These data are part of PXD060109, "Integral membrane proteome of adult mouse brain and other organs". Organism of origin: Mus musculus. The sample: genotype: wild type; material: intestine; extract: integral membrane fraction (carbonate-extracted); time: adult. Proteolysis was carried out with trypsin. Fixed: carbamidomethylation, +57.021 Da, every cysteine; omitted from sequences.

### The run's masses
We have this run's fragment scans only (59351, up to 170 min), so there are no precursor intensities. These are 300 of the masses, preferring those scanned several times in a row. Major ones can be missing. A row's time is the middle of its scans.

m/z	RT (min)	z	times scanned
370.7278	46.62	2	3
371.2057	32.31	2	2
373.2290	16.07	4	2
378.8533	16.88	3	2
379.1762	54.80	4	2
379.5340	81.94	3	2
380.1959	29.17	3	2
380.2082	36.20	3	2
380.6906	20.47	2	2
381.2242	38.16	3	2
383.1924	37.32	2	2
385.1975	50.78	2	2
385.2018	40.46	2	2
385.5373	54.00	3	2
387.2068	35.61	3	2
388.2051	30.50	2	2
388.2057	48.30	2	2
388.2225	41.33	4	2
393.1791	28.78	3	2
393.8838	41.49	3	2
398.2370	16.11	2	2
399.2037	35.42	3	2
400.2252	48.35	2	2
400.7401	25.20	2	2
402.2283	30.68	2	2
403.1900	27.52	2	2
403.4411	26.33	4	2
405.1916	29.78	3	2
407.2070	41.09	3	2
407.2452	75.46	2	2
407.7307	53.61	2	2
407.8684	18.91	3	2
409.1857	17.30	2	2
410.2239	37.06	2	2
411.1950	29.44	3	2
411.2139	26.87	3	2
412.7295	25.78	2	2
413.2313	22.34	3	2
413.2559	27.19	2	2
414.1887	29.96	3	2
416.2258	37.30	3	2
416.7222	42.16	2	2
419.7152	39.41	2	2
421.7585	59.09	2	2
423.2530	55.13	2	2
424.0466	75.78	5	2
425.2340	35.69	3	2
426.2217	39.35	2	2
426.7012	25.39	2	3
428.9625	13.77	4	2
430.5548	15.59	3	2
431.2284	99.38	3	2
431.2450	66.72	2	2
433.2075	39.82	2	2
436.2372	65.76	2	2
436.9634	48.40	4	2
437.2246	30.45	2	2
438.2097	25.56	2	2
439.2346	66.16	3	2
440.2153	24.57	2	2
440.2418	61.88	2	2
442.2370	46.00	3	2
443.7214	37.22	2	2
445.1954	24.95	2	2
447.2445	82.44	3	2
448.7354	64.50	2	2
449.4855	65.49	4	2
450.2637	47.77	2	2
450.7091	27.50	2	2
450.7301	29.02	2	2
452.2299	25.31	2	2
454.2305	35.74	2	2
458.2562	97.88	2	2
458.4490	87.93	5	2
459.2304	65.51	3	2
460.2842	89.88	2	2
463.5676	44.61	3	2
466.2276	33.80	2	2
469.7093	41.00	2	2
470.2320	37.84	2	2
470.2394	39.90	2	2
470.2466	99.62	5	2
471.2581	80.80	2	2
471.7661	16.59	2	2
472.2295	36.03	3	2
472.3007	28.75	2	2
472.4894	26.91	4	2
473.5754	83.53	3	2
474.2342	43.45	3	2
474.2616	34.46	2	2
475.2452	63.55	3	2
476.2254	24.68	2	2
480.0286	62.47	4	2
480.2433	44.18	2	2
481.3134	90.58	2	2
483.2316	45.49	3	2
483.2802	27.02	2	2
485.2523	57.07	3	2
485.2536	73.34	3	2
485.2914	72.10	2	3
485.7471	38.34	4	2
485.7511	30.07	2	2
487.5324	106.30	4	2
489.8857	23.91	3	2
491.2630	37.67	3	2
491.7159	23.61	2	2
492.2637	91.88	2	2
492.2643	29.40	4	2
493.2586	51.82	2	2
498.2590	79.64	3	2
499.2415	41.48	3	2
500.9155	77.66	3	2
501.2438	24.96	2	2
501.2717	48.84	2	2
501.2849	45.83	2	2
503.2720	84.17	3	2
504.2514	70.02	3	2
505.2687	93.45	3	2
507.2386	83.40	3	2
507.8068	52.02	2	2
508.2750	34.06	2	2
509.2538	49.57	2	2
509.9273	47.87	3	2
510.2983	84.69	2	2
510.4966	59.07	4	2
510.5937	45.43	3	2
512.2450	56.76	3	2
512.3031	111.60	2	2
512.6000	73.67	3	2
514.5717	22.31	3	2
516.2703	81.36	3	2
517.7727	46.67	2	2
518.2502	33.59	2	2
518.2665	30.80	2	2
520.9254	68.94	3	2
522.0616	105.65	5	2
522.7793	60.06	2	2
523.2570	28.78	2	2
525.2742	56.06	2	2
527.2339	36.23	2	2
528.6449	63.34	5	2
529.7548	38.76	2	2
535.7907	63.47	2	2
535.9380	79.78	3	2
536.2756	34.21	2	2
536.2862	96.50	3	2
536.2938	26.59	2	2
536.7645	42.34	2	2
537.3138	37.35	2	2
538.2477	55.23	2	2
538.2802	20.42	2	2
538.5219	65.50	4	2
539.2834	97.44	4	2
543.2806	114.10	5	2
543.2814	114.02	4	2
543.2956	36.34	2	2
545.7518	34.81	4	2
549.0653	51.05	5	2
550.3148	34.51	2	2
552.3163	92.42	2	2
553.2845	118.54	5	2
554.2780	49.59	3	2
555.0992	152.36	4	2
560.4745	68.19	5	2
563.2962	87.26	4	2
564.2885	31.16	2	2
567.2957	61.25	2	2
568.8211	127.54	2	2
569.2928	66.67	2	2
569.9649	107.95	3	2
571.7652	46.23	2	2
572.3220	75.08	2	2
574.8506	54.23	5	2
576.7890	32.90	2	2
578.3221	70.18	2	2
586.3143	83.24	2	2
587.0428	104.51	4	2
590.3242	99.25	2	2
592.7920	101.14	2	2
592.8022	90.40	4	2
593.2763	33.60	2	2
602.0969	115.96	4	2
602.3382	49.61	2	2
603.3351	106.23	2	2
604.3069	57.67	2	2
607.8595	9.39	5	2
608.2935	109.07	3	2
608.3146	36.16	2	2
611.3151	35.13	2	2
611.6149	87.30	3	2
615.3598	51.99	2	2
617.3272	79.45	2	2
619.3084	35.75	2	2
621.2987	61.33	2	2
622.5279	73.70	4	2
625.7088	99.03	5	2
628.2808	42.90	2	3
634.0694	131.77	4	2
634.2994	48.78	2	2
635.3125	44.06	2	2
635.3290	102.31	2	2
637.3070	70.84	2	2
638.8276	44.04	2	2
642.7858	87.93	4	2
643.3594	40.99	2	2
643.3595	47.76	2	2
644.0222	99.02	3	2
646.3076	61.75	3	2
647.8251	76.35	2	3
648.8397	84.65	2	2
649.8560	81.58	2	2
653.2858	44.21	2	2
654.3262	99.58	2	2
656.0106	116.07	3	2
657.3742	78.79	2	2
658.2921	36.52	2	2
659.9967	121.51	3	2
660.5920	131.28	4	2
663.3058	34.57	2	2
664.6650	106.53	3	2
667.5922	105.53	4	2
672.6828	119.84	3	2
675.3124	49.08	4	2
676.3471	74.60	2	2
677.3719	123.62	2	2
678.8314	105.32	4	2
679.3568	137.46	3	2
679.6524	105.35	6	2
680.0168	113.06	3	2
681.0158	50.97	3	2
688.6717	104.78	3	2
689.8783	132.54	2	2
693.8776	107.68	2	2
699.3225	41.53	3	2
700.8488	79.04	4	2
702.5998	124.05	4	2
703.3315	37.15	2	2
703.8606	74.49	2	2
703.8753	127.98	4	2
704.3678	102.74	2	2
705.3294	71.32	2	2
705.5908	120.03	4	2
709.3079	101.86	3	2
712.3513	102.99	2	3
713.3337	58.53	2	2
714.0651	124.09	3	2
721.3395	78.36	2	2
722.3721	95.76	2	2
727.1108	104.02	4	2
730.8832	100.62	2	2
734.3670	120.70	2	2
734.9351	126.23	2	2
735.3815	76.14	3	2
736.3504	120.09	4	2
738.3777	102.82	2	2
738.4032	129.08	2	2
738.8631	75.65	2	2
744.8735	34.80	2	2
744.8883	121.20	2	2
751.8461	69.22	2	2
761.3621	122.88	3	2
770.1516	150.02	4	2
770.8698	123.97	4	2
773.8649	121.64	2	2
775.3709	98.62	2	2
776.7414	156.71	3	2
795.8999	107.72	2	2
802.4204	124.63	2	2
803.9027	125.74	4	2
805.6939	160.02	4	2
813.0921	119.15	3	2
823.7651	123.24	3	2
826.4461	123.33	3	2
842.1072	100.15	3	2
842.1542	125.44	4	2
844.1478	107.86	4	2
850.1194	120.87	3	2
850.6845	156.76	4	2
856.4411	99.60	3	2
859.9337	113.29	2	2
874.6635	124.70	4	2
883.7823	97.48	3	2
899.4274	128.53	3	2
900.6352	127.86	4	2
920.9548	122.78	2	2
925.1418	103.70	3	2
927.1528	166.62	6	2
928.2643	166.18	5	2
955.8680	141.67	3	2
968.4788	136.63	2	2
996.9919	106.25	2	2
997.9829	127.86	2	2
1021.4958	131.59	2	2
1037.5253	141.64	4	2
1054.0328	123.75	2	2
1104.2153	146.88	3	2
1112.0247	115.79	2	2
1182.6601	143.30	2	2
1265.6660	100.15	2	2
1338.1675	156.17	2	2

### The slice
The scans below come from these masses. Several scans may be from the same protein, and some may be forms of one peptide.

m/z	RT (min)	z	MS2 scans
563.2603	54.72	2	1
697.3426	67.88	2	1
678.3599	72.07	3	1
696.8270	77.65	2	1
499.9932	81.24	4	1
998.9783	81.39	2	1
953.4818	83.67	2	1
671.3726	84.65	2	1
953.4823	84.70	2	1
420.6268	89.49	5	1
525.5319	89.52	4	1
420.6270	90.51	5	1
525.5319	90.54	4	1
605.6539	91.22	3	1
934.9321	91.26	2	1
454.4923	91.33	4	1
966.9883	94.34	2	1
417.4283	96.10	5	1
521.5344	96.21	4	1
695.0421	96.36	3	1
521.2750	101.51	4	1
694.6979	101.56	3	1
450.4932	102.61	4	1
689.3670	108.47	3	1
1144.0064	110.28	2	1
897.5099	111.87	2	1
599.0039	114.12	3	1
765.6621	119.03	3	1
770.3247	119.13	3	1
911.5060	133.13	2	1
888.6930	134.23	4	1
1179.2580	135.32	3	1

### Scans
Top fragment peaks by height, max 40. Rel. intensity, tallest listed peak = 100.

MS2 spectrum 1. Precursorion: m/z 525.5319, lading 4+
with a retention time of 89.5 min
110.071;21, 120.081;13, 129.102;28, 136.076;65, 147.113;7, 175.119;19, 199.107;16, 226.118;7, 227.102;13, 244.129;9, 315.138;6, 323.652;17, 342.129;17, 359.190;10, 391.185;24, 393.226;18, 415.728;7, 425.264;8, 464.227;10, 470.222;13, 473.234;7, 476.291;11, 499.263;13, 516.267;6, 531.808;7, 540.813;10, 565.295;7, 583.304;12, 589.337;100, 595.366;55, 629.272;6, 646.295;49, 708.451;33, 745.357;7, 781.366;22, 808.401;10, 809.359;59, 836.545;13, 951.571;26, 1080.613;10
Ions assigned: 175.12: y1 +R, 425.26: y3 +HL, 595.37: y5 +GL, 708.45: y6 +I, 836.55: y7 +K, 951.57: y8 +D, 476.29: y8++, 1080.61: y9 +E, 540.81: y9++, 589.34: y10++ +P, 393.23: y10+++, 499.26: b4, 646.30: b5 +M(+15.99), 323.65: b5++, 809.36: b6 +Y, 531.81: y9-H2O++, 629.27: b5-NH3, 315.14: b5-NH3++, 745.36: b6-CH4SO, 781.37: a6, 199.11: internal PE-CO, 227.10: internal PE, 244.13: internal DK, 342.13: internal PED, 470.22: internal PEDK, 583.30: internal PEDKI, 110.07: imm. H, 136.08: imm. Y
Possible peptides: {"QRVDM(+15.99)YLPEDKIGLHLR": "confident, 99%"}

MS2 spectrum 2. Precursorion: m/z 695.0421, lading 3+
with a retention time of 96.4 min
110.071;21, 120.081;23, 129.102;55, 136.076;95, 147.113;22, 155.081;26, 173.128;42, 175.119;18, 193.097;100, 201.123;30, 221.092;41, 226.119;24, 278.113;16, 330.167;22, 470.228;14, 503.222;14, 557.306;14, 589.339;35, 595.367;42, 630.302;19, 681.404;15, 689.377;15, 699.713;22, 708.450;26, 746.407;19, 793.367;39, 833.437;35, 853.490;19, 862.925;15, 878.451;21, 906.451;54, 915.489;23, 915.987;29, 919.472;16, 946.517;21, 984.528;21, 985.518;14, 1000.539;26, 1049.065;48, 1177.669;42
Compared with scan 1, the neutral mass is about 15.99 Da lighter. Recurring here: that scan's y1, y5, y6 and y10++. Moved by the same mass: scan 1's b5 to 630.30, b6 to 793.37.
Ions assigned: 175.12: y1 +R, 595.37: y5, 708.45: y6 +I, 1177.67: y10, 589.34: y10++, 630.30: b5, 793.37: b6 +Y, 906.45: b7 +L, 878.45: a7, 470.23: internal PEDK, 110.07: imm. H, 136.08: imm. Y
Possible peptides: {"QRVDMYLPEDKIGLHLR": "probable, 90%"}

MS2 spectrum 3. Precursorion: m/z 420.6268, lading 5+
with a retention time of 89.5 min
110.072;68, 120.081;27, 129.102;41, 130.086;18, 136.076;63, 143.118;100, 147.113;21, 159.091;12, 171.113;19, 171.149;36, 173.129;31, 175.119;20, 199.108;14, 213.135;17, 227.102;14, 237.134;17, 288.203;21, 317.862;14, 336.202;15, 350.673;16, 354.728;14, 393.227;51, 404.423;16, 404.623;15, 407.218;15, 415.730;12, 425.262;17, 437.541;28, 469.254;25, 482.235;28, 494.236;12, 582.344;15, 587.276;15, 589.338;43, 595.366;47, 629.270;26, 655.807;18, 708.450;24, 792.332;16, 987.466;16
Same neutral mass as scan 1, at another charge and at about the same time. The peaks in common include scan 1's y1, y3, y5, y6, y10++ and y10+++.
Ions assigned: 175.12: y1 +R, 288.20: y2 +L, 425.26: y3 +H, 213.14: y3++, 595.37: y5 +GL, 708.45: y6 +I, 354.73: y6++, 317.86: y8+++ +DK, 589.34: y10++ +PE, 393.23: y10+++, 482.24: b4-NH3, 629.27: b5-NH3, 792.33: b6-NH3, 143.12: internal IG-CO, 171.11: internal IG, 199.11: internal PE-CO, 227.10: internal PE, 110.07: imm. H, 136.08: imm. Y
Possible peptides: {"QRVDM(+15.99)YLPEDKIGLHLR": "probable, 90%"}

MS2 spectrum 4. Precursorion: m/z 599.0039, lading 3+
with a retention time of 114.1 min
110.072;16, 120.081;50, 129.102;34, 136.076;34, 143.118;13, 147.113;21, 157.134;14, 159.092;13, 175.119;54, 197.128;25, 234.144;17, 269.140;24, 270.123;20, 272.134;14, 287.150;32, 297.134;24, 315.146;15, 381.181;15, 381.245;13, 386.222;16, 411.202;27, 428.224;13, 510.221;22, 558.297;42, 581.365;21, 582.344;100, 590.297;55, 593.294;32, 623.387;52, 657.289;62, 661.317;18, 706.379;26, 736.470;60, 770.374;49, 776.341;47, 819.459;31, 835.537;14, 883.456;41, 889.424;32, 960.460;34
Ions assigned: 147.11: y1 +K, 661.32: y6, 776.34: y7 +D, 889.42: y8 +L, 960.46: y9 +A, 623.39: b6, 736.47: b7 +I, 835.54: b8 +V, 129.10: y1-H2O
Possible peptides: {"KNPLGLIVALDEN(+0.98)QAAK": "likely, 65%", "KNPLGLIVALDENQ(+0.98)AAK": "unlikely, 20%"}
The doubt is over which residue is modified.

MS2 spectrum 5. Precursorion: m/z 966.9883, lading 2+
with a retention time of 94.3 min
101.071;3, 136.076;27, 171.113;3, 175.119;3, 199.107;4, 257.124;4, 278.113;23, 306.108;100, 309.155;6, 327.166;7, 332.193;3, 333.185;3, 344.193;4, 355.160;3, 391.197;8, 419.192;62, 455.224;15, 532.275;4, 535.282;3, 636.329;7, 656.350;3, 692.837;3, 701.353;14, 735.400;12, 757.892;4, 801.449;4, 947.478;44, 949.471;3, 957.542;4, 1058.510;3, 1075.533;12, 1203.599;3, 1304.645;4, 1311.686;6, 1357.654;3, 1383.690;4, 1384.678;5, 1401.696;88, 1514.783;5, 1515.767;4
Ions assigned: 175.12: y1 +R, 333.19: y3 +AS, 535.28: y5 +TT, 636.33: y6 +T, 735.40: y7 +V, 947.48: y9 +PD, 1075.53: y10 +Q, 1203.60: y11 +Q, 1304.65: y12 +T, 1401.70: y13 +P, 701.35: y13++, 1514.78: y14 +I, 757.89: y14++, 306.11: b3 +(+27.99)-GGY, 419.19: b4 +I, 532.28: b5 +I, 1058.51: y10-NH3, 1383.69: y13-H2O, 1384.68: y13-NH3, 692.84: y13-NH3++, 278.11: a3, 391.20: a4, 171.11: internal PT-CO, 199.11: internal PT, 257.12: internal QQ, 309.16: internal PTQ-H2O, 327.17: internal PTQ, 455.22: internal PTQQ, 101.07: imm. Q, 136.08: imm. Y
Possible peptides: {"(+27.99)-GGYIIPTQQPDVTTTASR": "probable, 85%", "something else": "unlikely, 15%"}

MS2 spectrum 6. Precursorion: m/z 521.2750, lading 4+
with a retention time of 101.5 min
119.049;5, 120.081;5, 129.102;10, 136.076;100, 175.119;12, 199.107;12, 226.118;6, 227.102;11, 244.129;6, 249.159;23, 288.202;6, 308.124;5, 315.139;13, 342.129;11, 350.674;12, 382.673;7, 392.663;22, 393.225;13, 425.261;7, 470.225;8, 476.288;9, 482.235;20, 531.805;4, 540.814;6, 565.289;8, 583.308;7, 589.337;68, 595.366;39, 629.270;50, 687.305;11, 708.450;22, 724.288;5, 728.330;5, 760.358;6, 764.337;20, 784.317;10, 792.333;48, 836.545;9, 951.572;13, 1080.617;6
Compared with scan 3, the neutral mass is about 17.03 Da lighter. Shared peaks include scan 3's y1, y2, y3, y5, y6, y10++ and y10+++.
Ions assigned: 175.12: y1 +R, 288.20: y2 +L, 425.26: y3 +H, 595.37: y5 +GL, 708.45: y6 +I, 836.55: y7 +K, 951.57: y8 +D, 476.29: y8++, 1080.62: y9 +E, 540.81: y9++, 589.34: y10++ +P, 393.23: y10+++, 482.24: b4, 629.27: b5 +M(+15.99), 315.14: b5++, 792.33: b6 +Y, 531.81: y9-H2O++, 728.33: b6-CH4SO, 764.34: a6, 199.11: internal PE-CO, 227.10: internal PE, 244.13: internal DK, 342.13: internal PED, 470.23: internal PEDK, 583.31: internal PEDKI, 136.08: imm. Y
Possible peptides: {"(-17.03)-QRVDM(+15.99)YLPEDKIGLHLR": "confident, 99%"}

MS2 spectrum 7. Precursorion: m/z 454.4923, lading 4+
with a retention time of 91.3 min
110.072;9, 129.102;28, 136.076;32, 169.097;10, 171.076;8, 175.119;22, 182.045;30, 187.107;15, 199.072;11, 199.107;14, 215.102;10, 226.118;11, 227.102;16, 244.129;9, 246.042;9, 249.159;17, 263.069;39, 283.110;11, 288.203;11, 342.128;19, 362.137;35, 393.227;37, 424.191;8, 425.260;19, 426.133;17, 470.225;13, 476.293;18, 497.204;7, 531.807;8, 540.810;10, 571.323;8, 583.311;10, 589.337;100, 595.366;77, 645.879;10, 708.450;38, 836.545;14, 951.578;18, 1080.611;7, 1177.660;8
Relative to scan 3, this peptide measures about 284.16 Da lighter. Recurring here: that scan's y1, y2, y3, y5, y6, y10++ and y10+++.
Ions assigned: 175.12: y1 +R, 288.20: y2 +L, 425.26: y3 +H, 595.37: y5 +GL, 708.45: y6 +I, 836.55: y7 +K, 951.58: y8 +D, 476.29: y8++, 1080.61: y9 +E, 540.81: y9++, 1177.66: y10 +P, 589.34: y10++, 393.23: y10+++, 645.88: y11++ +L, 215.10: b2 +VD, 362.14: b3 +M(+15.99), 531.81: y9-H2O++, 187.11: a2, 199.11: internal PE-CO, 227.10: internal PE, 244.13: internal DK, 263.07: internal DM(+15.99), 342.13: internal PED, 424.19: internal M(+15.99)YL, 426.13: internal DM(+15.99)Y, 470.23: internal PEDK, 583.31: internal PEDKI, 110.07: imm. H, 136.08: imm. Y
Possible peptides: {"VDM(+15.99)YLPEDKIGLHLR": "confident, 99%"}

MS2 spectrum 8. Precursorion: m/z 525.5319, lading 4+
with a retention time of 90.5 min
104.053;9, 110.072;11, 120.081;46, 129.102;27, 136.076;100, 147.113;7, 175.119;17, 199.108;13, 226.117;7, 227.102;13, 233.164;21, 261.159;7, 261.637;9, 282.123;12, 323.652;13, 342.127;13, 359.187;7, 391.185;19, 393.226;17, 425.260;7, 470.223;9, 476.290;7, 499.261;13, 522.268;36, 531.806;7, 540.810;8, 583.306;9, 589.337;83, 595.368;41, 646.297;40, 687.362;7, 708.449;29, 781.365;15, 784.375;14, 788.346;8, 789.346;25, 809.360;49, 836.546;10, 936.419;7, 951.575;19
The same precursor as scan 1. Shared peaks include that scan's y5, y6, y7, y8, y8++, y9++, y10++ and y10+++.
Ions assigned: 175.12: y1 +R, 425.26: y3 +HL, 595.37: y5 +GL, 708.45: y6 +I, 836.55: y7 +K, 951.58: y8 +D, 476.29: y8++, 540.81: y9++ +E, 589.34: y10++ +P, 393.23: y10+++, 499.26: b4, 646.30: b5 +M(+15.99), 323.65: b5++, 809.36: b6 +Y, 531.81: y9-H2O++, 781.37: a6, 199.11: internal PE-CO, 227.10: internal PE, 342.13: internal PED, 470.22: internal PEDK, 583.31: internal PEDKI, 104.05: imm. M, 110.07: imm. H, 136.08: imm. Y
Possible peptides: {"QRVDM(+15.99)YLPEDKIGLHLR": "confident, 98%"}

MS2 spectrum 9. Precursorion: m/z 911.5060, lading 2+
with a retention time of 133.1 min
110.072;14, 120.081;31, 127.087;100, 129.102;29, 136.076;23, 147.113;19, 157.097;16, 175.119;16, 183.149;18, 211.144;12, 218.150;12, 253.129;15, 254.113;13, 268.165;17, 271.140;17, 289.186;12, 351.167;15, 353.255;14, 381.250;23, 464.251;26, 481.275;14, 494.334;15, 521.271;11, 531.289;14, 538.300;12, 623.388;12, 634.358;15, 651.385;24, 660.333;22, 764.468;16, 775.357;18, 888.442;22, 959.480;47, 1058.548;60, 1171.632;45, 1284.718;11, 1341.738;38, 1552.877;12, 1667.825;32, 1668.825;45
Ions assigned: 147.11: y1 +K, 218.15: y2 +A, 289.19: y3 +A, 531.29: y5 +NQ, 660.33: y6 +E, 775.36: y7 +D, 888.44: y8 +L, 959.48: y9 +A, 1058.55: y10 +V, 1171.63: y11 +I, 1284.72: y12 +L, 1341.74: y13 +G, 157.10: b1 +(+27.99)-K, 271.14: b2 +N, 481.28: b4 +PL, 538.30: b5 +G, 651.39: b6 +L, 764.47: b7 +I, 253.13: b2-H2O, 254.11: b2-NH3, 351.17: b3-NH3, 464.25: b4-NH3, 521.27: b5-NH3, 634.36: b6-NH3, 129.10: a1, 623.39: a6, 183.15: internal PL-CO, 211.14: internal PL, 268.17: internal PLG, 381.25: internal PLGL, 494.33: internal PLGLI
Possible peptides: {"(+27.99)-KNPLGLIVALDENQAAK": "likely, 80%", "K(+27.99)NPLGLIVALDENQAAK": "unlikely, 5%"}
The doubt is over which residue is modified.

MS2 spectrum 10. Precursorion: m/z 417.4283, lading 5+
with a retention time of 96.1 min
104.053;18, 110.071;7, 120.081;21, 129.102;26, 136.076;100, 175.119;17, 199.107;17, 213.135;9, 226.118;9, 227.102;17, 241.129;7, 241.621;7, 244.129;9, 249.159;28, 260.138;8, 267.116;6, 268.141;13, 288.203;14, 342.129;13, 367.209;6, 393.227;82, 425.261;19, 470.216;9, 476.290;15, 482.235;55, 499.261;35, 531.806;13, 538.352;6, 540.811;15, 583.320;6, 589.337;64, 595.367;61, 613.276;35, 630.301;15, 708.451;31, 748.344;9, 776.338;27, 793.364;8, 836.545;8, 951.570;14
The same neutral mass as scan 2, in a different charge state and at about the same time. The peaks in common include scan 2's b5, b6, y1, y5, y6 and y10++.
Ions assigned: 175.12: y1 +R, 288.20: y2 +L, 425.26: y3 +H, 213.14: y3++, 595.37: y5 +GL, 708.45: y6 +I, 836.55: y7 +K, 951.57: y8 +D, 476.29: y8++, 540.81: y9++ +E, 589.34: y10++ +P, 393.23: y10+++, 499.26: b4, 630.30: b5 +M, 793.36: b6 +Y, 531.81: y9-H2O++, 268.14: b2-NH3, 367.21: b3-NH3, 482.24: b4-NH3, 241.13: b4-H2O++, 241.62: b4-NH3++, 613.28: b5-NH3, 776.34: b6-NH3, 199.11: internal PE-CO, 227.10: internal PE, 244.13: internal DK, 342.13: internal PED, 104.05: imm. M, 110.07: imm. H, 136.08: imm. Y
Possible peptides: {"QRVDMYLPEDKIGLHLR": "confident, 99%"}

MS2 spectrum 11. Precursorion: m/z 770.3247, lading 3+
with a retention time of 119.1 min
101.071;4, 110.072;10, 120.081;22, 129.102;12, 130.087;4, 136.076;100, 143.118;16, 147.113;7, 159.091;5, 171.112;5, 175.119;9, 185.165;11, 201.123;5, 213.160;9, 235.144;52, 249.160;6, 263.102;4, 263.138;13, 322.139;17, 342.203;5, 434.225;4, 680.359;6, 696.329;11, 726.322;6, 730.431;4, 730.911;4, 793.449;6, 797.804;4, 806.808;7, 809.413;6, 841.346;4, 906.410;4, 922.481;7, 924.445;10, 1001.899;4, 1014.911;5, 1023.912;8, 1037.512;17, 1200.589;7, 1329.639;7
Ions assigned: 147.11: y1 +K, 434.23: y4 +TGE, 726.32: y6 +YE, 841.35: y7 +D, 806.81: y13++, 1023.91: y17++, 263.14: b2 +YV, 129.10: y1-H2O, 130.09: y1-NH3, 797.80: y13-H2O++, 1014.91: y17-H2O++, 235.14: a2, 322.14: internal SAY, 136.08: imm. Y, 159.09: imm. W
Possible peptides: {"YVSAYIPDATWYDYETGEK and a calcium ion in place of two protons (+37.947 Da), position not fixed by the fragments": "possible, 40%", "something else": "possible, 60%"}

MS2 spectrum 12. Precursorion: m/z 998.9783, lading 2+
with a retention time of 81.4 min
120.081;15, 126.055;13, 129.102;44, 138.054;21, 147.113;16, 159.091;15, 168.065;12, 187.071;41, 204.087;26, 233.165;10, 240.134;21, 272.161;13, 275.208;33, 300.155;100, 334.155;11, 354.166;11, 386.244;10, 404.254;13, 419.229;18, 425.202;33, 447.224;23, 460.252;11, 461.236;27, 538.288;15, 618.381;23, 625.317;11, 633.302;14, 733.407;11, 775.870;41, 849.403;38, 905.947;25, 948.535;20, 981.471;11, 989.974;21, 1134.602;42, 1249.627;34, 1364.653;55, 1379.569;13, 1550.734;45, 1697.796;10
Ions assigned: 147.11: y1 +K, 275.21: y2 +K, 404.25: y3 +E, 618.38: y5 +TI, 733.41: y6 +D, 948.54: y8 +SK, 1134.60: y10 +GE, 1249.63: y11 +D, 625.32: y11++, 1364.65: y12 +D, 1550.73: y13 +W, 775.87: y13++, 1697.80: y14 +F, 849.40: y14++, 905.95: y15++ +L, 187.07: b2 +GE, 300.16: b3 +L, 447.22: b4 +F, 633.30: b5 +W, 1379.57: b12, 129.10: y1-H2O, 386.24: y3-H2O, 272.16: a3, 419.23: a4, 989.97: parent-H2O++, 334.16: internal FW, 120.08: imm. F, 159.09: imm. W
Possible peptides: {"GELFWDDGESKDTIEKK": "confident, 99%"}

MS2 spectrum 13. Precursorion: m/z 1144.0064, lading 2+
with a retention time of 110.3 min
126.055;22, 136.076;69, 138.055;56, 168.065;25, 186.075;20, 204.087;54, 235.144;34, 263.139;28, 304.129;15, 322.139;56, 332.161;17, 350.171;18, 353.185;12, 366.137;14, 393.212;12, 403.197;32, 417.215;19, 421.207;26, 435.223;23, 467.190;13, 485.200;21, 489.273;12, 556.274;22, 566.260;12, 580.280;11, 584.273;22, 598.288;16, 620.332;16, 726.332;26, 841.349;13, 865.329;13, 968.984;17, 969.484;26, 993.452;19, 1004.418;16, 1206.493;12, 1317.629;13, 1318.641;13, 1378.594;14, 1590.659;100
Ions assigned: 726.33: y6, 841.35: y7 +D, 1004.42: y8 +Y, 1206.49: y9 +W(+15.99), 1590.66: y13, 263.14: b2 +YV, 350.17: b3 +S, 421.21: b4 +A, 584.27: b5 +Y, 332.16: b3-H2O, 403.20: b4-H2O, 566.26: b5-H2O, 235.14: a2, 393.21: a4, 556.27: a5, 304.13: internal TW(+15.99), 322.14: internal SAY, 435.22: internal SAYI, 467.19: internal TW(+15.99)Y, 136.08: imm. Y
Possible peptides: {"YVSAYIPDATW(+15.99)YDYETGEK": "likely, 75%", "something else": "unlikely, 25%"}

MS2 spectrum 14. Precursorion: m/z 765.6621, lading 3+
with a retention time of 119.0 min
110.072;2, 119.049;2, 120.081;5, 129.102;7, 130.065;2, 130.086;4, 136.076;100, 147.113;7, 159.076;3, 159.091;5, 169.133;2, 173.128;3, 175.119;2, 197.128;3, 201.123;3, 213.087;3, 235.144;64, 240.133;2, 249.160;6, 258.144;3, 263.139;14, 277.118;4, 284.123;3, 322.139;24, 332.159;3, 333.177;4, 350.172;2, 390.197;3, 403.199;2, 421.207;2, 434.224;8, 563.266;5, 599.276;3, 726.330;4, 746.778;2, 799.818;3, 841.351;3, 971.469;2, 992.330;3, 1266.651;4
Ions assigned: 147.11: y1 +K, 333.18: y3 +GE, 434.22: y4 +T, 563.27: y5 +E, 726.33: y6 +Y, 841.35: y7 +D, 799.82: y13++, 263.14: b2 +YV, 350.17: b3 +S, 421.21: b4 +A, 129.10: y1-H2O, 130.09: y1-NH3, 258.14: y2-H2O, 332.16: b3-H2O, 403.20: b4-H2O, 235.14: a2, 159.08: internal SA, 322.14: internal SAY, 136.08: imm. Y, 159.09: imm. W
Possible peptides: {"YVSAYIPDATWYDYETGEK, carrying an aluminium ion in place of three protons (+23.958 Da) at an undetermined site": "probable, 90%"}

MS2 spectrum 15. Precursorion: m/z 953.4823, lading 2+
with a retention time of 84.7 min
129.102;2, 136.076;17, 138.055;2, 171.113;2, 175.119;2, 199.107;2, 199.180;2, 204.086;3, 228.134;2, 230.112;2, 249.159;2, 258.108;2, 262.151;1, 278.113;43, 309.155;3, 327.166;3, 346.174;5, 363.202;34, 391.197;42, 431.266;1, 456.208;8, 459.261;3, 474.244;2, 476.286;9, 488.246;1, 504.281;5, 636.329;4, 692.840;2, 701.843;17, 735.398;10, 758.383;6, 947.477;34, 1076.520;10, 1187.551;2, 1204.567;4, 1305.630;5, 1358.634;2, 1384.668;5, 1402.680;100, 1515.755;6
Against scan 5, the neutral mass is about 27.01 Da lighter. Shared peaks include that scan's y1, y6, y7 and y9.
Ions assigned: 175.12: y1 +R, 262.15: y2 +S, 636.33: y6, 735.40: y7 +V, 947.48: y9 +PD, 474.24: y9++, 1076.52: y10 +Q(+0.98), 1305.63: y12 +TQ, 1402.68: y13 +P, 701.84: y13++, 1515.76: y14 +I, 758.38: y14++, 278.11: b3 +GGY, 391.20: b4 +I, 504.28: b5 +I, 1187.55: y11-NH3, 1384.67: y13-H2O, 692.84: y13-H2O++, 363.20: a4, 476.29: a5, 171.11: internal PT-CO, 199.11: internal PT, 230.11: internal TQ, 258.11: internal QQ(+0.98), 309.16: internal PTQ-H2O, 327.17: internal PTQ, 456.21: internal PTQQ(+0.98), 136.08: imm. Y
Possible peptides: {"GGYIIPTQQ(+0.98)PDVTTTASR": "confident, 98%"}

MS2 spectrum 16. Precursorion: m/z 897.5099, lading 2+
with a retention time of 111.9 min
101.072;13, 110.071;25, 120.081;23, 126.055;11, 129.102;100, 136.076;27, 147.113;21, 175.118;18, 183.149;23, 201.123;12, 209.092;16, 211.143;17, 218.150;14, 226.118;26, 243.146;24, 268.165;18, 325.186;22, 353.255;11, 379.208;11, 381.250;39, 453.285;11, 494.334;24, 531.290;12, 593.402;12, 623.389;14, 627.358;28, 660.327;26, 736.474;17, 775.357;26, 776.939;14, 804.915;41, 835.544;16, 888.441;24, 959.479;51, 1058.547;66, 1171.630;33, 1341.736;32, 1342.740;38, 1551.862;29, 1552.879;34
Ions assigned: 147.11: y1 +K, 218.15: y2 +A, 531.29: y5 +NQA, 660.33: y6 +E, 775.36: y7 +D, 888.44: y8 +L, 959.48: y9 +A, 1058.55: y10 +V, 1171.63: y11 +I, 1341.74: y13 +GL, 1551.86: y15 +PL, 243.15: b2 +KN, 453.29: b4 +PL, 623.39: b6 +GL, 736.47: b7 +I, 835.54: b8 +V, 129.10: y1-H2O, 201.12: y2-NH3, 226.12: b2-NH3, 183.15: internal PL-CO, 211.14: internal PL, 268.17: internal PLG, 325.19: internal NPL, 381.25: internal PLGL, 494.33: internal PLGLI, 593.40: internal PLGLIV, 101.07: imm. Q, 1342.74: y13 isotope, 1552.88: y15 isotope
Possible peptides: {"KNPLGLIVALDENQAAK": "confident, 99%"}

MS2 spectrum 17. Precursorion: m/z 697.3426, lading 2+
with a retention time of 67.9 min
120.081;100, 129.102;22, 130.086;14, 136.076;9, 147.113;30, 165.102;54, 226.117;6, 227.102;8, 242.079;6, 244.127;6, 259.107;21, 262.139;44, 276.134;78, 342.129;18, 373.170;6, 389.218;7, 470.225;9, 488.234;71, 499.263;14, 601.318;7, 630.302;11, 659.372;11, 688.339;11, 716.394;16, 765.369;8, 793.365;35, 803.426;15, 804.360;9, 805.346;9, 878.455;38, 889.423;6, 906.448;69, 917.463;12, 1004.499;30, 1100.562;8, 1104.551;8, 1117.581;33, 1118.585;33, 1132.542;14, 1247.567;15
Against scan 2, the neutral mass is about 689.43 Da lighter. Shared peaks include that scan's b5, b6 and b7. Moved by the same mass: scan 2's y10 to 488.23 (y4 here).
Ions assigned: 147.11: y1 +K, 262.14: y2 +D, 488.23: y4 +PE, 601.32: y5 +L, 499.26: b4, 630.30: b5 +M, 793.37: b6 +Y, 906.45: b7 +L, 1132.54: b9 +PE, 1247.57: b10 +D, 129.10: y1-H2O, 130.09: y1-NH3, 244.13: y2-H2O, 373.17: y3-H2O, 470.23: y4-H2O, 889.42: b7-NH3, 765.37: a6, 878.46: a7, 1104.55: a9, 688.34: parent-H2O++, 227.10: internal PE, 342.13: internal PED, 136.08: imm. Y
Possible peptides: {"QRVDMYLPEDK": "confident, 99%"}
Apparently also in the isolation window: FQLSNSGPNSTLK (2+), giving 276.13: b2, 389.22: b3, 659.37: y6, 716.39: y7, 803.43: y8, 917.46: y9, 1004.50: y10, 1117.58: y11

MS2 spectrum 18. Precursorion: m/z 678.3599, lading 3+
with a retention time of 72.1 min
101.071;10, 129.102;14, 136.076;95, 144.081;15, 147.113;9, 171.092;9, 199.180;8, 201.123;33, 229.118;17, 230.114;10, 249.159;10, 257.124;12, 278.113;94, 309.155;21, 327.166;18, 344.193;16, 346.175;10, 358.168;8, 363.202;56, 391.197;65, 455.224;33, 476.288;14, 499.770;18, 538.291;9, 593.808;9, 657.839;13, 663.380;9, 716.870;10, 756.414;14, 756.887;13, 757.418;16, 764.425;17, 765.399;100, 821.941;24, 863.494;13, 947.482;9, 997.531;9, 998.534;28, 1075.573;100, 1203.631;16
Compared with scan 15, the neutral mass is about 127.11 Da heavier. Shared peaks include that scan's b3 and b4. Moved by the same mass, divided by the ion's charge: scan 15's y10 to 1203.63 (y11 here), y13++ to 765.40 (y14++ here), y14++ to 821.94 (y15++ here).
Ions assigned: 147.11: y1 +K, 663.38: y6, 764.43: y7 +T, 863.49: y8 +V, 1075.57: y10 +PD, 538.29: y10++, 1203.63: y11 +Q, 716.87: y13++ +TQ, 765.40: y14++ +P, 821.94: y15++ +I, 278.11: b3 +GGY, 391.20: b4 +I, 129.10: y1-H2O, 593.81: y11-NH3++, 657.84: y12-NH3++, 756.89: y14-NH3++, 363.20: a4, 201.12: internal VT, 230.11: internal TQ, 257.12: internal QQ, 309.16: internal PTQ-H2O, 327.17: internal PTQ, 455.22: internal PTQQ, 101.07: imm. Q, 136.08: imm. Y
Possible peptides: {"GGYIIPTQQPDVTTTASRK": "confident, 99%"}

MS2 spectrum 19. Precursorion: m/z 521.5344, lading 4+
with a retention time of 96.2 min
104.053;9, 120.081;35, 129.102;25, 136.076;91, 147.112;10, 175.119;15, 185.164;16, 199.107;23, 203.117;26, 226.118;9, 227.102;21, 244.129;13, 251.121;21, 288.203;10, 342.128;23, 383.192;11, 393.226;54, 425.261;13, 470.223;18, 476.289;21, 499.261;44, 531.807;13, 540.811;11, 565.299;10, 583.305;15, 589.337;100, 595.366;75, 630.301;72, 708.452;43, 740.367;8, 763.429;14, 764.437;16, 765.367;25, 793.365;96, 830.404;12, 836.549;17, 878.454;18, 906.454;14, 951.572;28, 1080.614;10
Same neutral mass as scan 10, at another charge and at about the same time. Shared peaks include scan 10's y5, y6, y7, y8, y8++, y9++, y10++ and y10+++.
Ions assigned: 175.12: y1 +R, 288.20: y2 +L, 425.26: y3 +H, 595.37: y5 +GL, 708.45: y6 +I, 836.55: y7 +K, 951.57: y8 +D, 476.29: y8++, 1080.61: y9 +E, 540.81: y9++, 589.34: y10++ +P, 393.23: y10+++, 499.26: b4, 630.30: b5 +M, 793.37: b6 +Y, 906.45: b7 +L, 531.81: y9-H2O++, 765.37: a6, 878.45: a7, 199.11: internal PE-CO, 227.10: internal PE, 244.13: internal DK, 342.13: internal PED, 470.22: internal PEDK, 583.31: internal PEDKI, 104.05: imm. M, 136.08: imm. Y
Possible peptides: {"QRVDMYLPEDKIGLHLR": "confident, 99%"}

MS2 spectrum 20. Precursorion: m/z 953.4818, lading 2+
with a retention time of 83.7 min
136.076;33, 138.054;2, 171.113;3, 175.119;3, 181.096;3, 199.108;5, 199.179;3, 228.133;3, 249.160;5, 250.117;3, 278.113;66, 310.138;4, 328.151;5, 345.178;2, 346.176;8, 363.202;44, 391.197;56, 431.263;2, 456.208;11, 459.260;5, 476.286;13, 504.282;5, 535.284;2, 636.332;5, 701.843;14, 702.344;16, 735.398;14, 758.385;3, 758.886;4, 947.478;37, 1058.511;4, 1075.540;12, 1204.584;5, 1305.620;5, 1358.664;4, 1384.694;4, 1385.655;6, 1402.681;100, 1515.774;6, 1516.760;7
The same precursor as scan 15. A modification may sit on another residue here, which would move the fragments between the two sites. The peaks in common include that scan's y6, y7, y9, y12, y13, y13++, y14 and y14++.
Ions assigned: 175.12: y1 +R, 535.28: y5, 636.33: y6 +T, 735.40: y7 +V, 947.48: y9 +PD, 1075.54: y10 +Q, 1204.58: y11 +Q(+0.98), 1305.62: y12 +T, 1402.68: y13 +P, 701.84: y13++, 1515.77: y14 +I, 758.39: y14++, 278.11: b3 +GGY, 391.20: b4 +I, 504.28: b5 +I, 1058.51: y10-NH3, 1385.66: y13-NH3, 250.12: a3, 363.20: a4, 476.29: a5, 171.11: internal PT-CO, 181.10: internal PT-H2O, 199.11: internal PT, 310.14: internal PTQ(+0.98)-H2O, 328.15: internal PTQ(+0.98), 456.21: internal PTQ(+0.98)Q, 136.08: imm. Y, 702.34: y13++ isotope, 758.89: y14++ isotope
Possible peptides: {"GGYIIPTQ(+0.98)QPDVTTTASR": "confident, 98%"}

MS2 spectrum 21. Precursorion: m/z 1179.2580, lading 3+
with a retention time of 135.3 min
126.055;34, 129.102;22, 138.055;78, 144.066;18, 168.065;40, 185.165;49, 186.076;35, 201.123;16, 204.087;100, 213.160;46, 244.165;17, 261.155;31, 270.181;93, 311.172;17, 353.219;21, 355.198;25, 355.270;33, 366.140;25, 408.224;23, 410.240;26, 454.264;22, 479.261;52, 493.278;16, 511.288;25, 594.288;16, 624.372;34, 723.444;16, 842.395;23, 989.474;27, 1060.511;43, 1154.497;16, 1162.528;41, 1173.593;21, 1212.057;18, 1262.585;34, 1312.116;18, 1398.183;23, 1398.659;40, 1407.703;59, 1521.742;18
Ions assigned: 261.16: y2 +NK, 408.22: y3 +F, 479.26: y4 +A, 594.29: y5 +D, 989.47: y8 +FTF, 1060.51: y9 +A, 1173.59: y10 +L, 1407.70: y12 +PH, 1521.74: y13 +N, 1162.53: y20++, 1212.06: y21++ +V, 1262.59: y22++ +T, 1312.12: y23++ +V, 213.16: b2 +VL, 270.18: b3 +G, 129.10: y1-H2O, 624.37: b7-H2O, 723.44: b8-H2O, 185.17: a2, 201.12: internal LS
Possible peptides: {"VLGLSATVTAVTVGENDQQMNPHLAFTFDAFNK": "confident, 99%"}

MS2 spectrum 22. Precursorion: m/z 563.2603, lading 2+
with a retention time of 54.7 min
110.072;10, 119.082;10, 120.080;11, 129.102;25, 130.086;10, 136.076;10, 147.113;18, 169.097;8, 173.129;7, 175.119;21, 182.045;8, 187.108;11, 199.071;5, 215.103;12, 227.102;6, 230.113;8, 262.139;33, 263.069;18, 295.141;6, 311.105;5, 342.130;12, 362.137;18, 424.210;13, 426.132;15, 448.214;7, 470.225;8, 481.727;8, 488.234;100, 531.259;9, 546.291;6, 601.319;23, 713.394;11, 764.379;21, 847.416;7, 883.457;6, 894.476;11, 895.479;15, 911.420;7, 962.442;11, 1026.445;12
Relative to scan 7, the neutral mass is about 689.43 Da lighter. The peaks in common include scan 7's b2 and b3. Shifted by that mass: scan 7's y7 to 147.11 (y1 here), y8 to 262.14 (y2 here), y10 to 488.23 (y4 here).
Ions assigned: 147.11: y1 +K, 262.14: y2 +D, 488.23: y4 +PE, 601.32: y5 +L, 764.38: y6 +Y, 911.42: y7 +M(+15.99), 1026.45: y8 +D, 215.10: b2 +VD, 362.14: b3 +M(+15.99), 129.10: y1-H2O, 130.09: y1-NH3, 470.23: y4-H2O, 847.42: y7-CH4SO, 962.44: y8-CH4SO, 187.11: a2, 531.26: parent-CH4SO++, 227.10: internal PE, 263.07: internal DM(+15.99), 311.11: internal M(+15.99)Y, 342.13: internal PED, 426.13: internal DM(+15.99)Y, 136.08: imm. Y
Possible peptides: {"VDM(+15.99)YLPEDK": "confident, 99%"}

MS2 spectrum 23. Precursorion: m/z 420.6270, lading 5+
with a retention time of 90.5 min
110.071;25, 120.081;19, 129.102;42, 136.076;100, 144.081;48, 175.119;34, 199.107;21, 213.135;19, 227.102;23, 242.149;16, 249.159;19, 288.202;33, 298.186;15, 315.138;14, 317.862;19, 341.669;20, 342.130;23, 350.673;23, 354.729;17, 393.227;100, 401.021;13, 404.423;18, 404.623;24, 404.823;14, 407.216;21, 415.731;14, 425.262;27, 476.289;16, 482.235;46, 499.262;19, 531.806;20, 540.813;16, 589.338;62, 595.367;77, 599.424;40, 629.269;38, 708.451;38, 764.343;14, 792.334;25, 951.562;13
The same neutral mass as scan 1, in a different charge state. Recurring here: scan 1's y1, y3, y5, y6, y8++, y9++, y10++ and y10+++.
Ions assigned: 175.12: y1 +R, 288.20: y2 +L, 425.26: y3 +H, 213.14: y3++, 595.37: y5 +GL, 298.19: y5++, 708.45: y6 +I, 354.73: y6++, 476.29: y8++ +DK, 317.86: y8+++, 540.81: y9++ +E, 589.34: y10++ +P, 393.23: y10+++, 499.26: b4, 531.81: y9-H2O++, 482.24: b4-NH3, 629.27: b5-NH3, 315.14: b5-NH3++, 792.33: b6-NH3, 199.11: internal PE-CO, 227.10: internal PE, 342.13: internal PED, 110.07: imm. H, 136.08: imm. Y
Possible peptides: {"QRVDM(+15.99)YLPEDKIGLHLR": "confident, 99%"}

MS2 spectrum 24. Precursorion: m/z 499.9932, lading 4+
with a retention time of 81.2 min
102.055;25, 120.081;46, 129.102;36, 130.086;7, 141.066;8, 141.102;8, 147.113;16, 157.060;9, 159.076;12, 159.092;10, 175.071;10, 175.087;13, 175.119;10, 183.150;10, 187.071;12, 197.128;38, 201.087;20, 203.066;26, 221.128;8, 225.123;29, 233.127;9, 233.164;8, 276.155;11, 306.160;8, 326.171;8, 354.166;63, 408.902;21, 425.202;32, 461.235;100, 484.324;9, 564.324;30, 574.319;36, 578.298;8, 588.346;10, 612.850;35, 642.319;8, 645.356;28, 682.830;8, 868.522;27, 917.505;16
Ions assigned: 147.11: y1 +K, 682.83: y12++, 187.07: b2 +GE, 129.10: y1-H2O, 130.09: y1-NH3, 159.08: a2, 102.06: imm. E, 120.08: imm. F, 159.09: imm. W
Possible peptides: {"GELFWDDGESKDTIEKK": "possible, 60%", "something else": "possible, 40%"}

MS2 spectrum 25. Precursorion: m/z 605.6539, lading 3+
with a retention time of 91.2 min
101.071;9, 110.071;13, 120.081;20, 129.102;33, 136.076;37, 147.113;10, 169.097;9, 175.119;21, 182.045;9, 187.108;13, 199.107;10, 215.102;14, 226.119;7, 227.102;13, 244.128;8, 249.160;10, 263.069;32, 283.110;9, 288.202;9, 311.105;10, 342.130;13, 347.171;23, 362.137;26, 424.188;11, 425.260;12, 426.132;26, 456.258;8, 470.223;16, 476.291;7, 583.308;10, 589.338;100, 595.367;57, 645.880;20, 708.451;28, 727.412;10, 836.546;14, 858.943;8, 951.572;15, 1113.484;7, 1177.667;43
The same neutral mass as scan 7, at another charge and at about the same time. The peaks in common include that scan's y5, y6, y7, y8, y8++, y10, y10++ and y11++.
Ions assigned: 175.12: y1 +R, 288.20: y2 +L, 425.26: y3 +H, 595.37: y5 +GL, 708.45: y6 +I, 836.55: y7 +K, 951.57: y8 +D, 476.29: y8++, 1177.67: y10 +PE, 589.34: y10++, 645.88: y11++ +L, 727.41: y12++ +Y, 215.10: b2 +VD, 362.14: b3 +M(+15.99), 187.11: a2, 199.11: internal PE-CO, 227.10: internal PE, 244.13: internal DK, 263.07: internal DM(+15.99), 283.11: internal M(+15.99)Y-CO, 311.11: internal M(+15.99)Y, 342.13: internal PED, 424.19: internal M(+15.99)YL, 426.13: internal DM(+15.99)Y, 470.22: internal PEDK, 583.31: internal PEDKI, 110.07: imm. H, 136.08: imm. Y
Possible peptides: {"VDM(+15.99)YLPEDKIGLHLR": "confident, 99%"}

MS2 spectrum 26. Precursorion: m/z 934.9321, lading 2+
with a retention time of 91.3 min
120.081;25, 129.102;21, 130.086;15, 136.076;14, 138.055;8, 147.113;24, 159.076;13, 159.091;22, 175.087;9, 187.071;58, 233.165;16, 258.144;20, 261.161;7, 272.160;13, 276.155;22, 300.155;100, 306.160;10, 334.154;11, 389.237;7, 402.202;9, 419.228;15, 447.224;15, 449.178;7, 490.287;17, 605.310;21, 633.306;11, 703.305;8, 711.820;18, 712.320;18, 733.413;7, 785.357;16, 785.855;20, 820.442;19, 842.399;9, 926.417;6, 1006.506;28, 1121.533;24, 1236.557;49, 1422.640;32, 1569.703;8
Relative to scan 12, this peptide measures about 128.09 Da lighter. Shared peaks include that scan's b2, b3, b4, b5 and y1. Moved by the same mass: scan 12's y3 to 276.16 (y2 here), y5 to 490.29 (y4 here), y6 to 605.31 (y5 here), y8 to 820.44 (y7 here), y10 to 1006.51 (y9 here).
Ions assigned: 147.11: y1 +K, 276.16: y2 +E, 389.24: y3 +I, 490.29: y4 +T, 605.31: y5 +D, 733.41: y6 +K, 820.44: y7 +S, 1006.51: y9 +GE, 1121.53: y10 +D, 1236.56: y11 +D, 1422.64: y12 +W, 711.82: y12++, 1569.70: y13 +F, 785.36: y13++, 187.07: b2 +GE, 300.16: b3 +L, 447.22: b4 +F, 633.31: b5 +W, 129.10: y1-H2O, 130.09: y1-NH3, 258.14: y2-H2O, 703.31: y12-NH3++, 159.08: a2, 272.16: a3, 419.23: a4, 926.42: parent-NH3++, 233.17: internal LF-CO, 261.16: internal LF, 306.16: internal FW-CO, 334.15: internal FW, 120.08: imm. F, 159.09: imm. W, 712.32: y12++ isotope, 785.86: y13++ isotope
Possible peptides: {"GELFWDDGESKDTIEK": "confident, 99%"}

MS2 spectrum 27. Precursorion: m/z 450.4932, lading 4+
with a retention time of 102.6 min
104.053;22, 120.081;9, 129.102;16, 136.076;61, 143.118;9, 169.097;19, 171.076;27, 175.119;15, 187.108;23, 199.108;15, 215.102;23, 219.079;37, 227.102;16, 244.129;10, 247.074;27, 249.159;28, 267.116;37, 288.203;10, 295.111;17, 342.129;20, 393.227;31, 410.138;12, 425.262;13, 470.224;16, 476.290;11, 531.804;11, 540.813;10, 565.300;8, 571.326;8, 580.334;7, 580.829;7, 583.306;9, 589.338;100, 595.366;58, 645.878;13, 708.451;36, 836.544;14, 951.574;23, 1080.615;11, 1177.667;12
Relative to scan 25, this peptide measures about 16.00 Da lighter. The peaks in common include scan 25's y5, y6, y7, y8, y8++, y10, y10++ and y11++.
Ions assigned: 175.12: y1 +R, 288.20: y2 +L, 425.26: y3 +H, 595.37: y5 +GL, 708.45: y6 +I, 836.54: y7 +K, 951.57: y8 +D, 476.29: y8++, 1080.62: y9 +E, 540.81: y9++, 1177.67: y10 +P, 589.34: y10++, 393.23: y10+++, 645.88: y11++ +L, 215.10: b2 +VD, 531.80: y9-H2O++, 580.33: y10-H2O++, 580.83: y10-NH3++, 187.11: a2, 199.11: internal PE-CO, 219.08: internal DM-CO, 227.10: internal PE, 244.13: internal DK, 247.07: internal DM, 267.12: internal MY-CO, 295.11: internal MY, 342.13: internal PED, 410.14: internal DMY, 470.22: internal PEDK, 583.31: internal PEDKI, 104.05: imm. M, 136.08: imm. Y
Possible peptides: {"VDMYLPEDKIGLHLR": "confident, 99%"}

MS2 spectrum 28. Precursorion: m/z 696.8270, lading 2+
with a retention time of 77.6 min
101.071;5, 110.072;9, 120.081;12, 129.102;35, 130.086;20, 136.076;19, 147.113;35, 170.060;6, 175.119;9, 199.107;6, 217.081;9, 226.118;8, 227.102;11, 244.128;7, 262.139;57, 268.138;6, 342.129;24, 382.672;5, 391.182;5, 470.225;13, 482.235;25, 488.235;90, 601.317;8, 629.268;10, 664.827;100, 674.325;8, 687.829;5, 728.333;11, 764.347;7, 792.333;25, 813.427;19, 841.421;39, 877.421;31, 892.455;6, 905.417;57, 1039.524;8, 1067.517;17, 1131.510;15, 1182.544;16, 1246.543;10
Relative to scan 6, the neutral mass is about 689.43 Da lighter. Shared peaks include that scan's b4, b5 and b6. Moved by the same mass: that scan's y7 to 147.11 (y1 here), y8 to 262.14 (y2 here), y9 to 391.18 (y3 here).
Ions assigned: 147.11: y1 +K, 262.14: y2 +D, 391.18: y3 +E, 488.24: y4 +P, 601.32: y5 +L, 268.14: b2 +(-17.03)-QR, 482.24: b4 +VD, 629.27: b5 +M(+15.99), 792.33: b6 +Y, 905.42: b7 +L, 1131.51: b9 +PE, 1246.54: b10 +D, 129.10: y1-H2O, 130.09: y1-NH3, 244.13: y2-H2O, 470.23: y4-H2O, 728.33: b6-CH4SO, 841.42: b7-CH4SO, 1067.52: b9-CH4SO, 1182.54: b10-CH4SO, 877.42: a7, 664.83: parent-CH4SO++, 199.11: internal PE-CO, 227.10: internal PE, 342.13: internal PED, 101.07: imm. Q, 136.08: imm. Y
Possible peptides: {"(-17.03)-QRVDM(+15.99)YLPEDK": "confident, 99%"}

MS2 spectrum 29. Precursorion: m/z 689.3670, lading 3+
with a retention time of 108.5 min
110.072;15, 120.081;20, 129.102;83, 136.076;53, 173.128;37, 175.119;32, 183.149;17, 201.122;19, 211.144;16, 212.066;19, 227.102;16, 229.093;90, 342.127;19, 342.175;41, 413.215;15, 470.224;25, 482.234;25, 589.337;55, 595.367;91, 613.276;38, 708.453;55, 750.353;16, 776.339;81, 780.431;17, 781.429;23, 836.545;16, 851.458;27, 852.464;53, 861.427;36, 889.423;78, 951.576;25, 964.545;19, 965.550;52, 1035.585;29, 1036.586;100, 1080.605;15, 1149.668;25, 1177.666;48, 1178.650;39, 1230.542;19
Relative to scan 6, the neutral mass is about 15.99 Da lighter. Shared peaks include scan 6's b4, y1, y5, y6, y7, y8, y9 and y10++. Moved by the same mass: scan 6's b5 to 613.28, b6 to 776.34.
Ions assigned: 175.12: y1 +R, 595.37: y5, 708.45: y6 +I, 836.55: y7 +K, 951.58: y8 +D, 1080.61: y9 +E, 1177.67: y10 +P, 589.34: y10++, 482.23: b4, 613.28: b5 +M, 776.34: b6 +Y, 889.42: b7 +L, 1230.54: b10 +PED, 861.43: a7, 183.15: internal LP-CO, 211.14: internal LP, 227.10: internal PE, 342.13: internal PED, 470.22: internal PEDK, 110.07: imm. H, 136.08: imm. Y
Possible peptides: {"(-17.03)-QRVDMYLPEDKIGLHLR": "confident, 99%"}

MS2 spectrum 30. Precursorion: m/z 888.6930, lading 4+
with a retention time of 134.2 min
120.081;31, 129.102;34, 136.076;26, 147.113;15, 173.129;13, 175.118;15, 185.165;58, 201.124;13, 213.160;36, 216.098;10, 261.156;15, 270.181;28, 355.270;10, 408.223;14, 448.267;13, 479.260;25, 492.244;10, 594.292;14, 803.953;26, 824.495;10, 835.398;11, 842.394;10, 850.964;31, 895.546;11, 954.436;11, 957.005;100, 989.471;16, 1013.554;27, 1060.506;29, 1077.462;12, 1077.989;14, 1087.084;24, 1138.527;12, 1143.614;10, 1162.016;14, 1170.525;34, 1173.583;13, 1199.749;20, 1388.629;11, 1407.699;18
Relative to scan 21, this peptide measures about 15.99 Da heavier. The peaks in common include that scan's y2, y3, y4, y5, y8, y9, y10 and y12. Moved by the same mass, divided by the ion's charge: scan 21's y20++ to 1170.53.
Ions assigned: 147.11: y1 +K, 261.16: y2 +N, 408.22: y3 +F, 479.26: y4 +A, 594.29: y5 +D, 842.39: y7 +TF, 989.47: y8 +F, 1060.51: y9 +A, 1173.58: y10 +L, 1407.70: y12 +PH, 1170.53: y20++, 213.16: b2 +VL, 270.18: b3 +G, 129.10: y1-H2O, 954.44: y16-NH3++, 1138.53: y20-CH4SO++, 1162.02: y20-NH3++, 824.50: b9-H2O, 185.17: a2, 173.13: internal LS-CO, 201.12: internal LS, 120.08: imm. F
Possible peptides: {"VLGLSATVTAVTVGENDQQM(+15.99)NPHLAFTFDAFNK": "probable, 90%"}

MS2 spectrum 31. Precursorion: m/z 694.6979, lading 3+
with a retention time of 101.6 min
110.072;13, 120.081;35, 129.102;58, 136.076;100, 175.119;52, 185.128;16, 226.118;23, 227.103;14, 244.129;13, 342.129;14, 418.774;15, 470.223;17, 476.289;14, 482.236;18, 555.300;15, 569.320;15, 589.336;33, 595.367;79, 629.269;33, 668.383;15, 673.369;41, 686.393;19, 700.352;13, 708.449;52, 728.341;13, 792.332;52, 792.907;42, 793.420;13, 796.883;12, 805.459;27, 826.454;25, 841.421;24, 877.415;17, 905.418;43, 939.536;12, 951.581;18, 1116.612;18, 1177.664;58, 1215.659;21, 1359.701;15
The same neutral mass as scan 6, in a different charge state and at about the same time. The peaks in common include that scan's b4, b5, b6, y1, y5, y6, y8++ and y10++.
Ions assigned: 175.12: y1 +R, 595.37: y5, 708.45: y6 +I, 418.77: y7++ +K, 476.29: y8++ +D, 1177.66: y10 +PE, 589.34: y10++, 482.24: b4, 629.27: b5 +M(+15.99), 792.33: b6 +Y, 905.42: b7 +L, 841.42: b7-CH4SO, 227.10: internal PE, 244.13: internal DK, 342.13: internal PED, 470.22: internal PEDK, 110.07: imm. H, 136.08: imm. Y
Possible peptides: {"(-17.03)-QRVDM(+15.99)YLPEDKIGLHLR": "confident, 99%"}

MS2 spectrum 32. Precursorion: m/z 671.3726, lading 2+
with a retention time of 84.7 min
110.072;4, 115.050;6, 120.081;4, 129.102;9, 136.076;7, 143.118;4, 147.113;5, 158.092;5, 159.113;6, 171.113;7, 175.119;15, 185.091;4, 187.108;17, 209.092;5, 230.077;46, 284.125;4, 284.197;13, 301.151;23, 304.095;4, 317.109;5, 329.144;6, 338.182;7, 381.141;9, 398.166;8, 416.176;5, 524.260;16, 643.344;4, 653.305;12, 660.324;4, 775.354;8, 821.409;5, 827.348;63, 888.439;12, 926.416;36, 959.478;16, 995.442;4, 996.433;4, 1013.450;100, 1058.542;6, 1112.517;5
Against scan 16, this peptide measures about 452.27 Da lighter. Shared peaks include that scan's y1, y6, y7, y8, y9 and y10. Shifted by that mass: that scan's b6 to 171.11 (b2 here), b7 to 284.20 (b3 here).
Ions assigned: 147.11: y1 +K, 660.32: y6, 775.35: y7 +D, 888.44: y8 +L, 959.48: y9 +A, 1058.54: y10 +V, 171.11: b2 +GL, 284.20: b3 +I, 129.10: y1-H2O, 143.12: a2
Possible peptides: {"GLIVALDENQAAK": "probable, 90%"}

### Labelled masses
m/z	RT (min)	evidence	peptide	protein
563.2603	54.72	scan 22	VDM(+15.99)YLPEDK	Sis
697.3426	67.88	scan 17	QRVDMYLPEDK	Sis
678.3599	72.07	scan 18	GGYIIPTQQPDVTTTASRK	Sis
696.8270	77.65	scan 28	(-17.03)-QRVDM(+15.99)YLPEDK	Sis
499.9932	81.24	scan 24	GELFWDDGESKDTIEKK (uncertain)	Sis, if the peptide is right
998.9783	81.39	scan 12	GELFWDDGESKDTIEKK	Sis
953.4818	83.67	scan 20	GGYIIPTQ(+0.98)QPDVTTTASR	Sis
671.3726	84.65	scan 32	GLIVALDENQAAK	Sis
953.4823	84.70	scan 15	GGYIIPTQQ(+0.98)PDVTTTASR	Sis
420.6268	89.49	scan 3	QRVDM(+15.99)YLPEDKIGLHLR	Sis
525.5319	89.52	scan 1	QRVDM(+15.99)YLPEDKIGLHLR	Sis
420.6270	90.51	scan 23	QRVDM(+15.99)YLPEDKIGLHLR	Sis
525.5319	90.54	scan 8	QRVDM(+15.99)YLPEDKIGLHLR	Sis
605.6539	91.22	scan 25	VDM(+15.99)YLPEDKIGLHLR	Sis
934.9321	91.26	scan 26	GELFWDDGESKDTIEK	Sis
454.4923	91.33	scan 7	VDM(+15.99)YLPEDKIGLHLR	Sis
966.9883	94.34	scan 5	(+27.99)-GGYIIPTQQPDVTTTASR	Sis
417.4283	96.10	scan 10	QRVDMYLPEDKIGLHLR	Sis
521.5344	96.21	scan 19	QRVDMYLPEDKIGLHLR	Sis
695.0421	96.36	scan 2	QRVDMYLPEDKIGLHLR	Sis
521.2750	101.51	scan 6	(-17.03)-QRVDM(+15.99)YLPEDKIGLHLR	Sis
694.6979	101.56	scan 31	(-17.03)-QRVDM(+15.99)YLPEDKIGLHLR	Sis
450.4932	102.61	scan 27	VDMYLPEDKIGLHLR	Sis
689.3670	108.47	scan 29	(-17.03)-QRVDMYLPEDKIGLHLR	Sis
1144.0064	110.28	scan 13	YVSAYIPDATW(+15.99)YDYETGEK (uncertain)	Sis, if the peptide is right
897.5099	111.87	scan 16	KNPLGLIVALDENQAAK	Sis
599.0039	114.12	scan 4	KNPLGLIVALDEN(+0.98)QAAK (site uncertain)	Sis
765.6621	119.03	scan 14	YVSAYIPDATWYDYETGEK, carrying an aluminium ion in place of three protons (+23.958 Da) at an undetermined site	Sis
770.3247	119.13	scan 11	YVSAYIPDATWYDYETGEK with a calcium ion in place of two protons (+37.947 Da); the site is not settled (only a guess)	Sis, if the peptide is right
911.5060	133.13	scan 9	(+27.99)-KNPLGLIVALDENQAAK (site uncertain)	Sis
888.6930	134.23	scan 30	VLGLSATVTAVTVGENDQQM(+15.99)NPHLAFTFDAFNK	Sis
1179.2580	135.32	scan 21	VLGLSATVTAVTVGENDQQMNPHLAFTFDAFNK	Sis

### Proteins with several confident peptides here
- Scans 1, 2, 3, 4, 5, 6, 7, 8, 9, 10, 12, 14, 15, 16, 17, 18, 19, 20, 21, 22, 23, 25, 26, 27, 28, 29, 30, 31 and 32: 12 peptides of Sucrase-isomaltase, intestinal (Sis, F8VQM5). These scans cover residues 742-760, 766-834 and 870-902 of its 1818 residues. Scans 11, 13 and 24 may belong here too.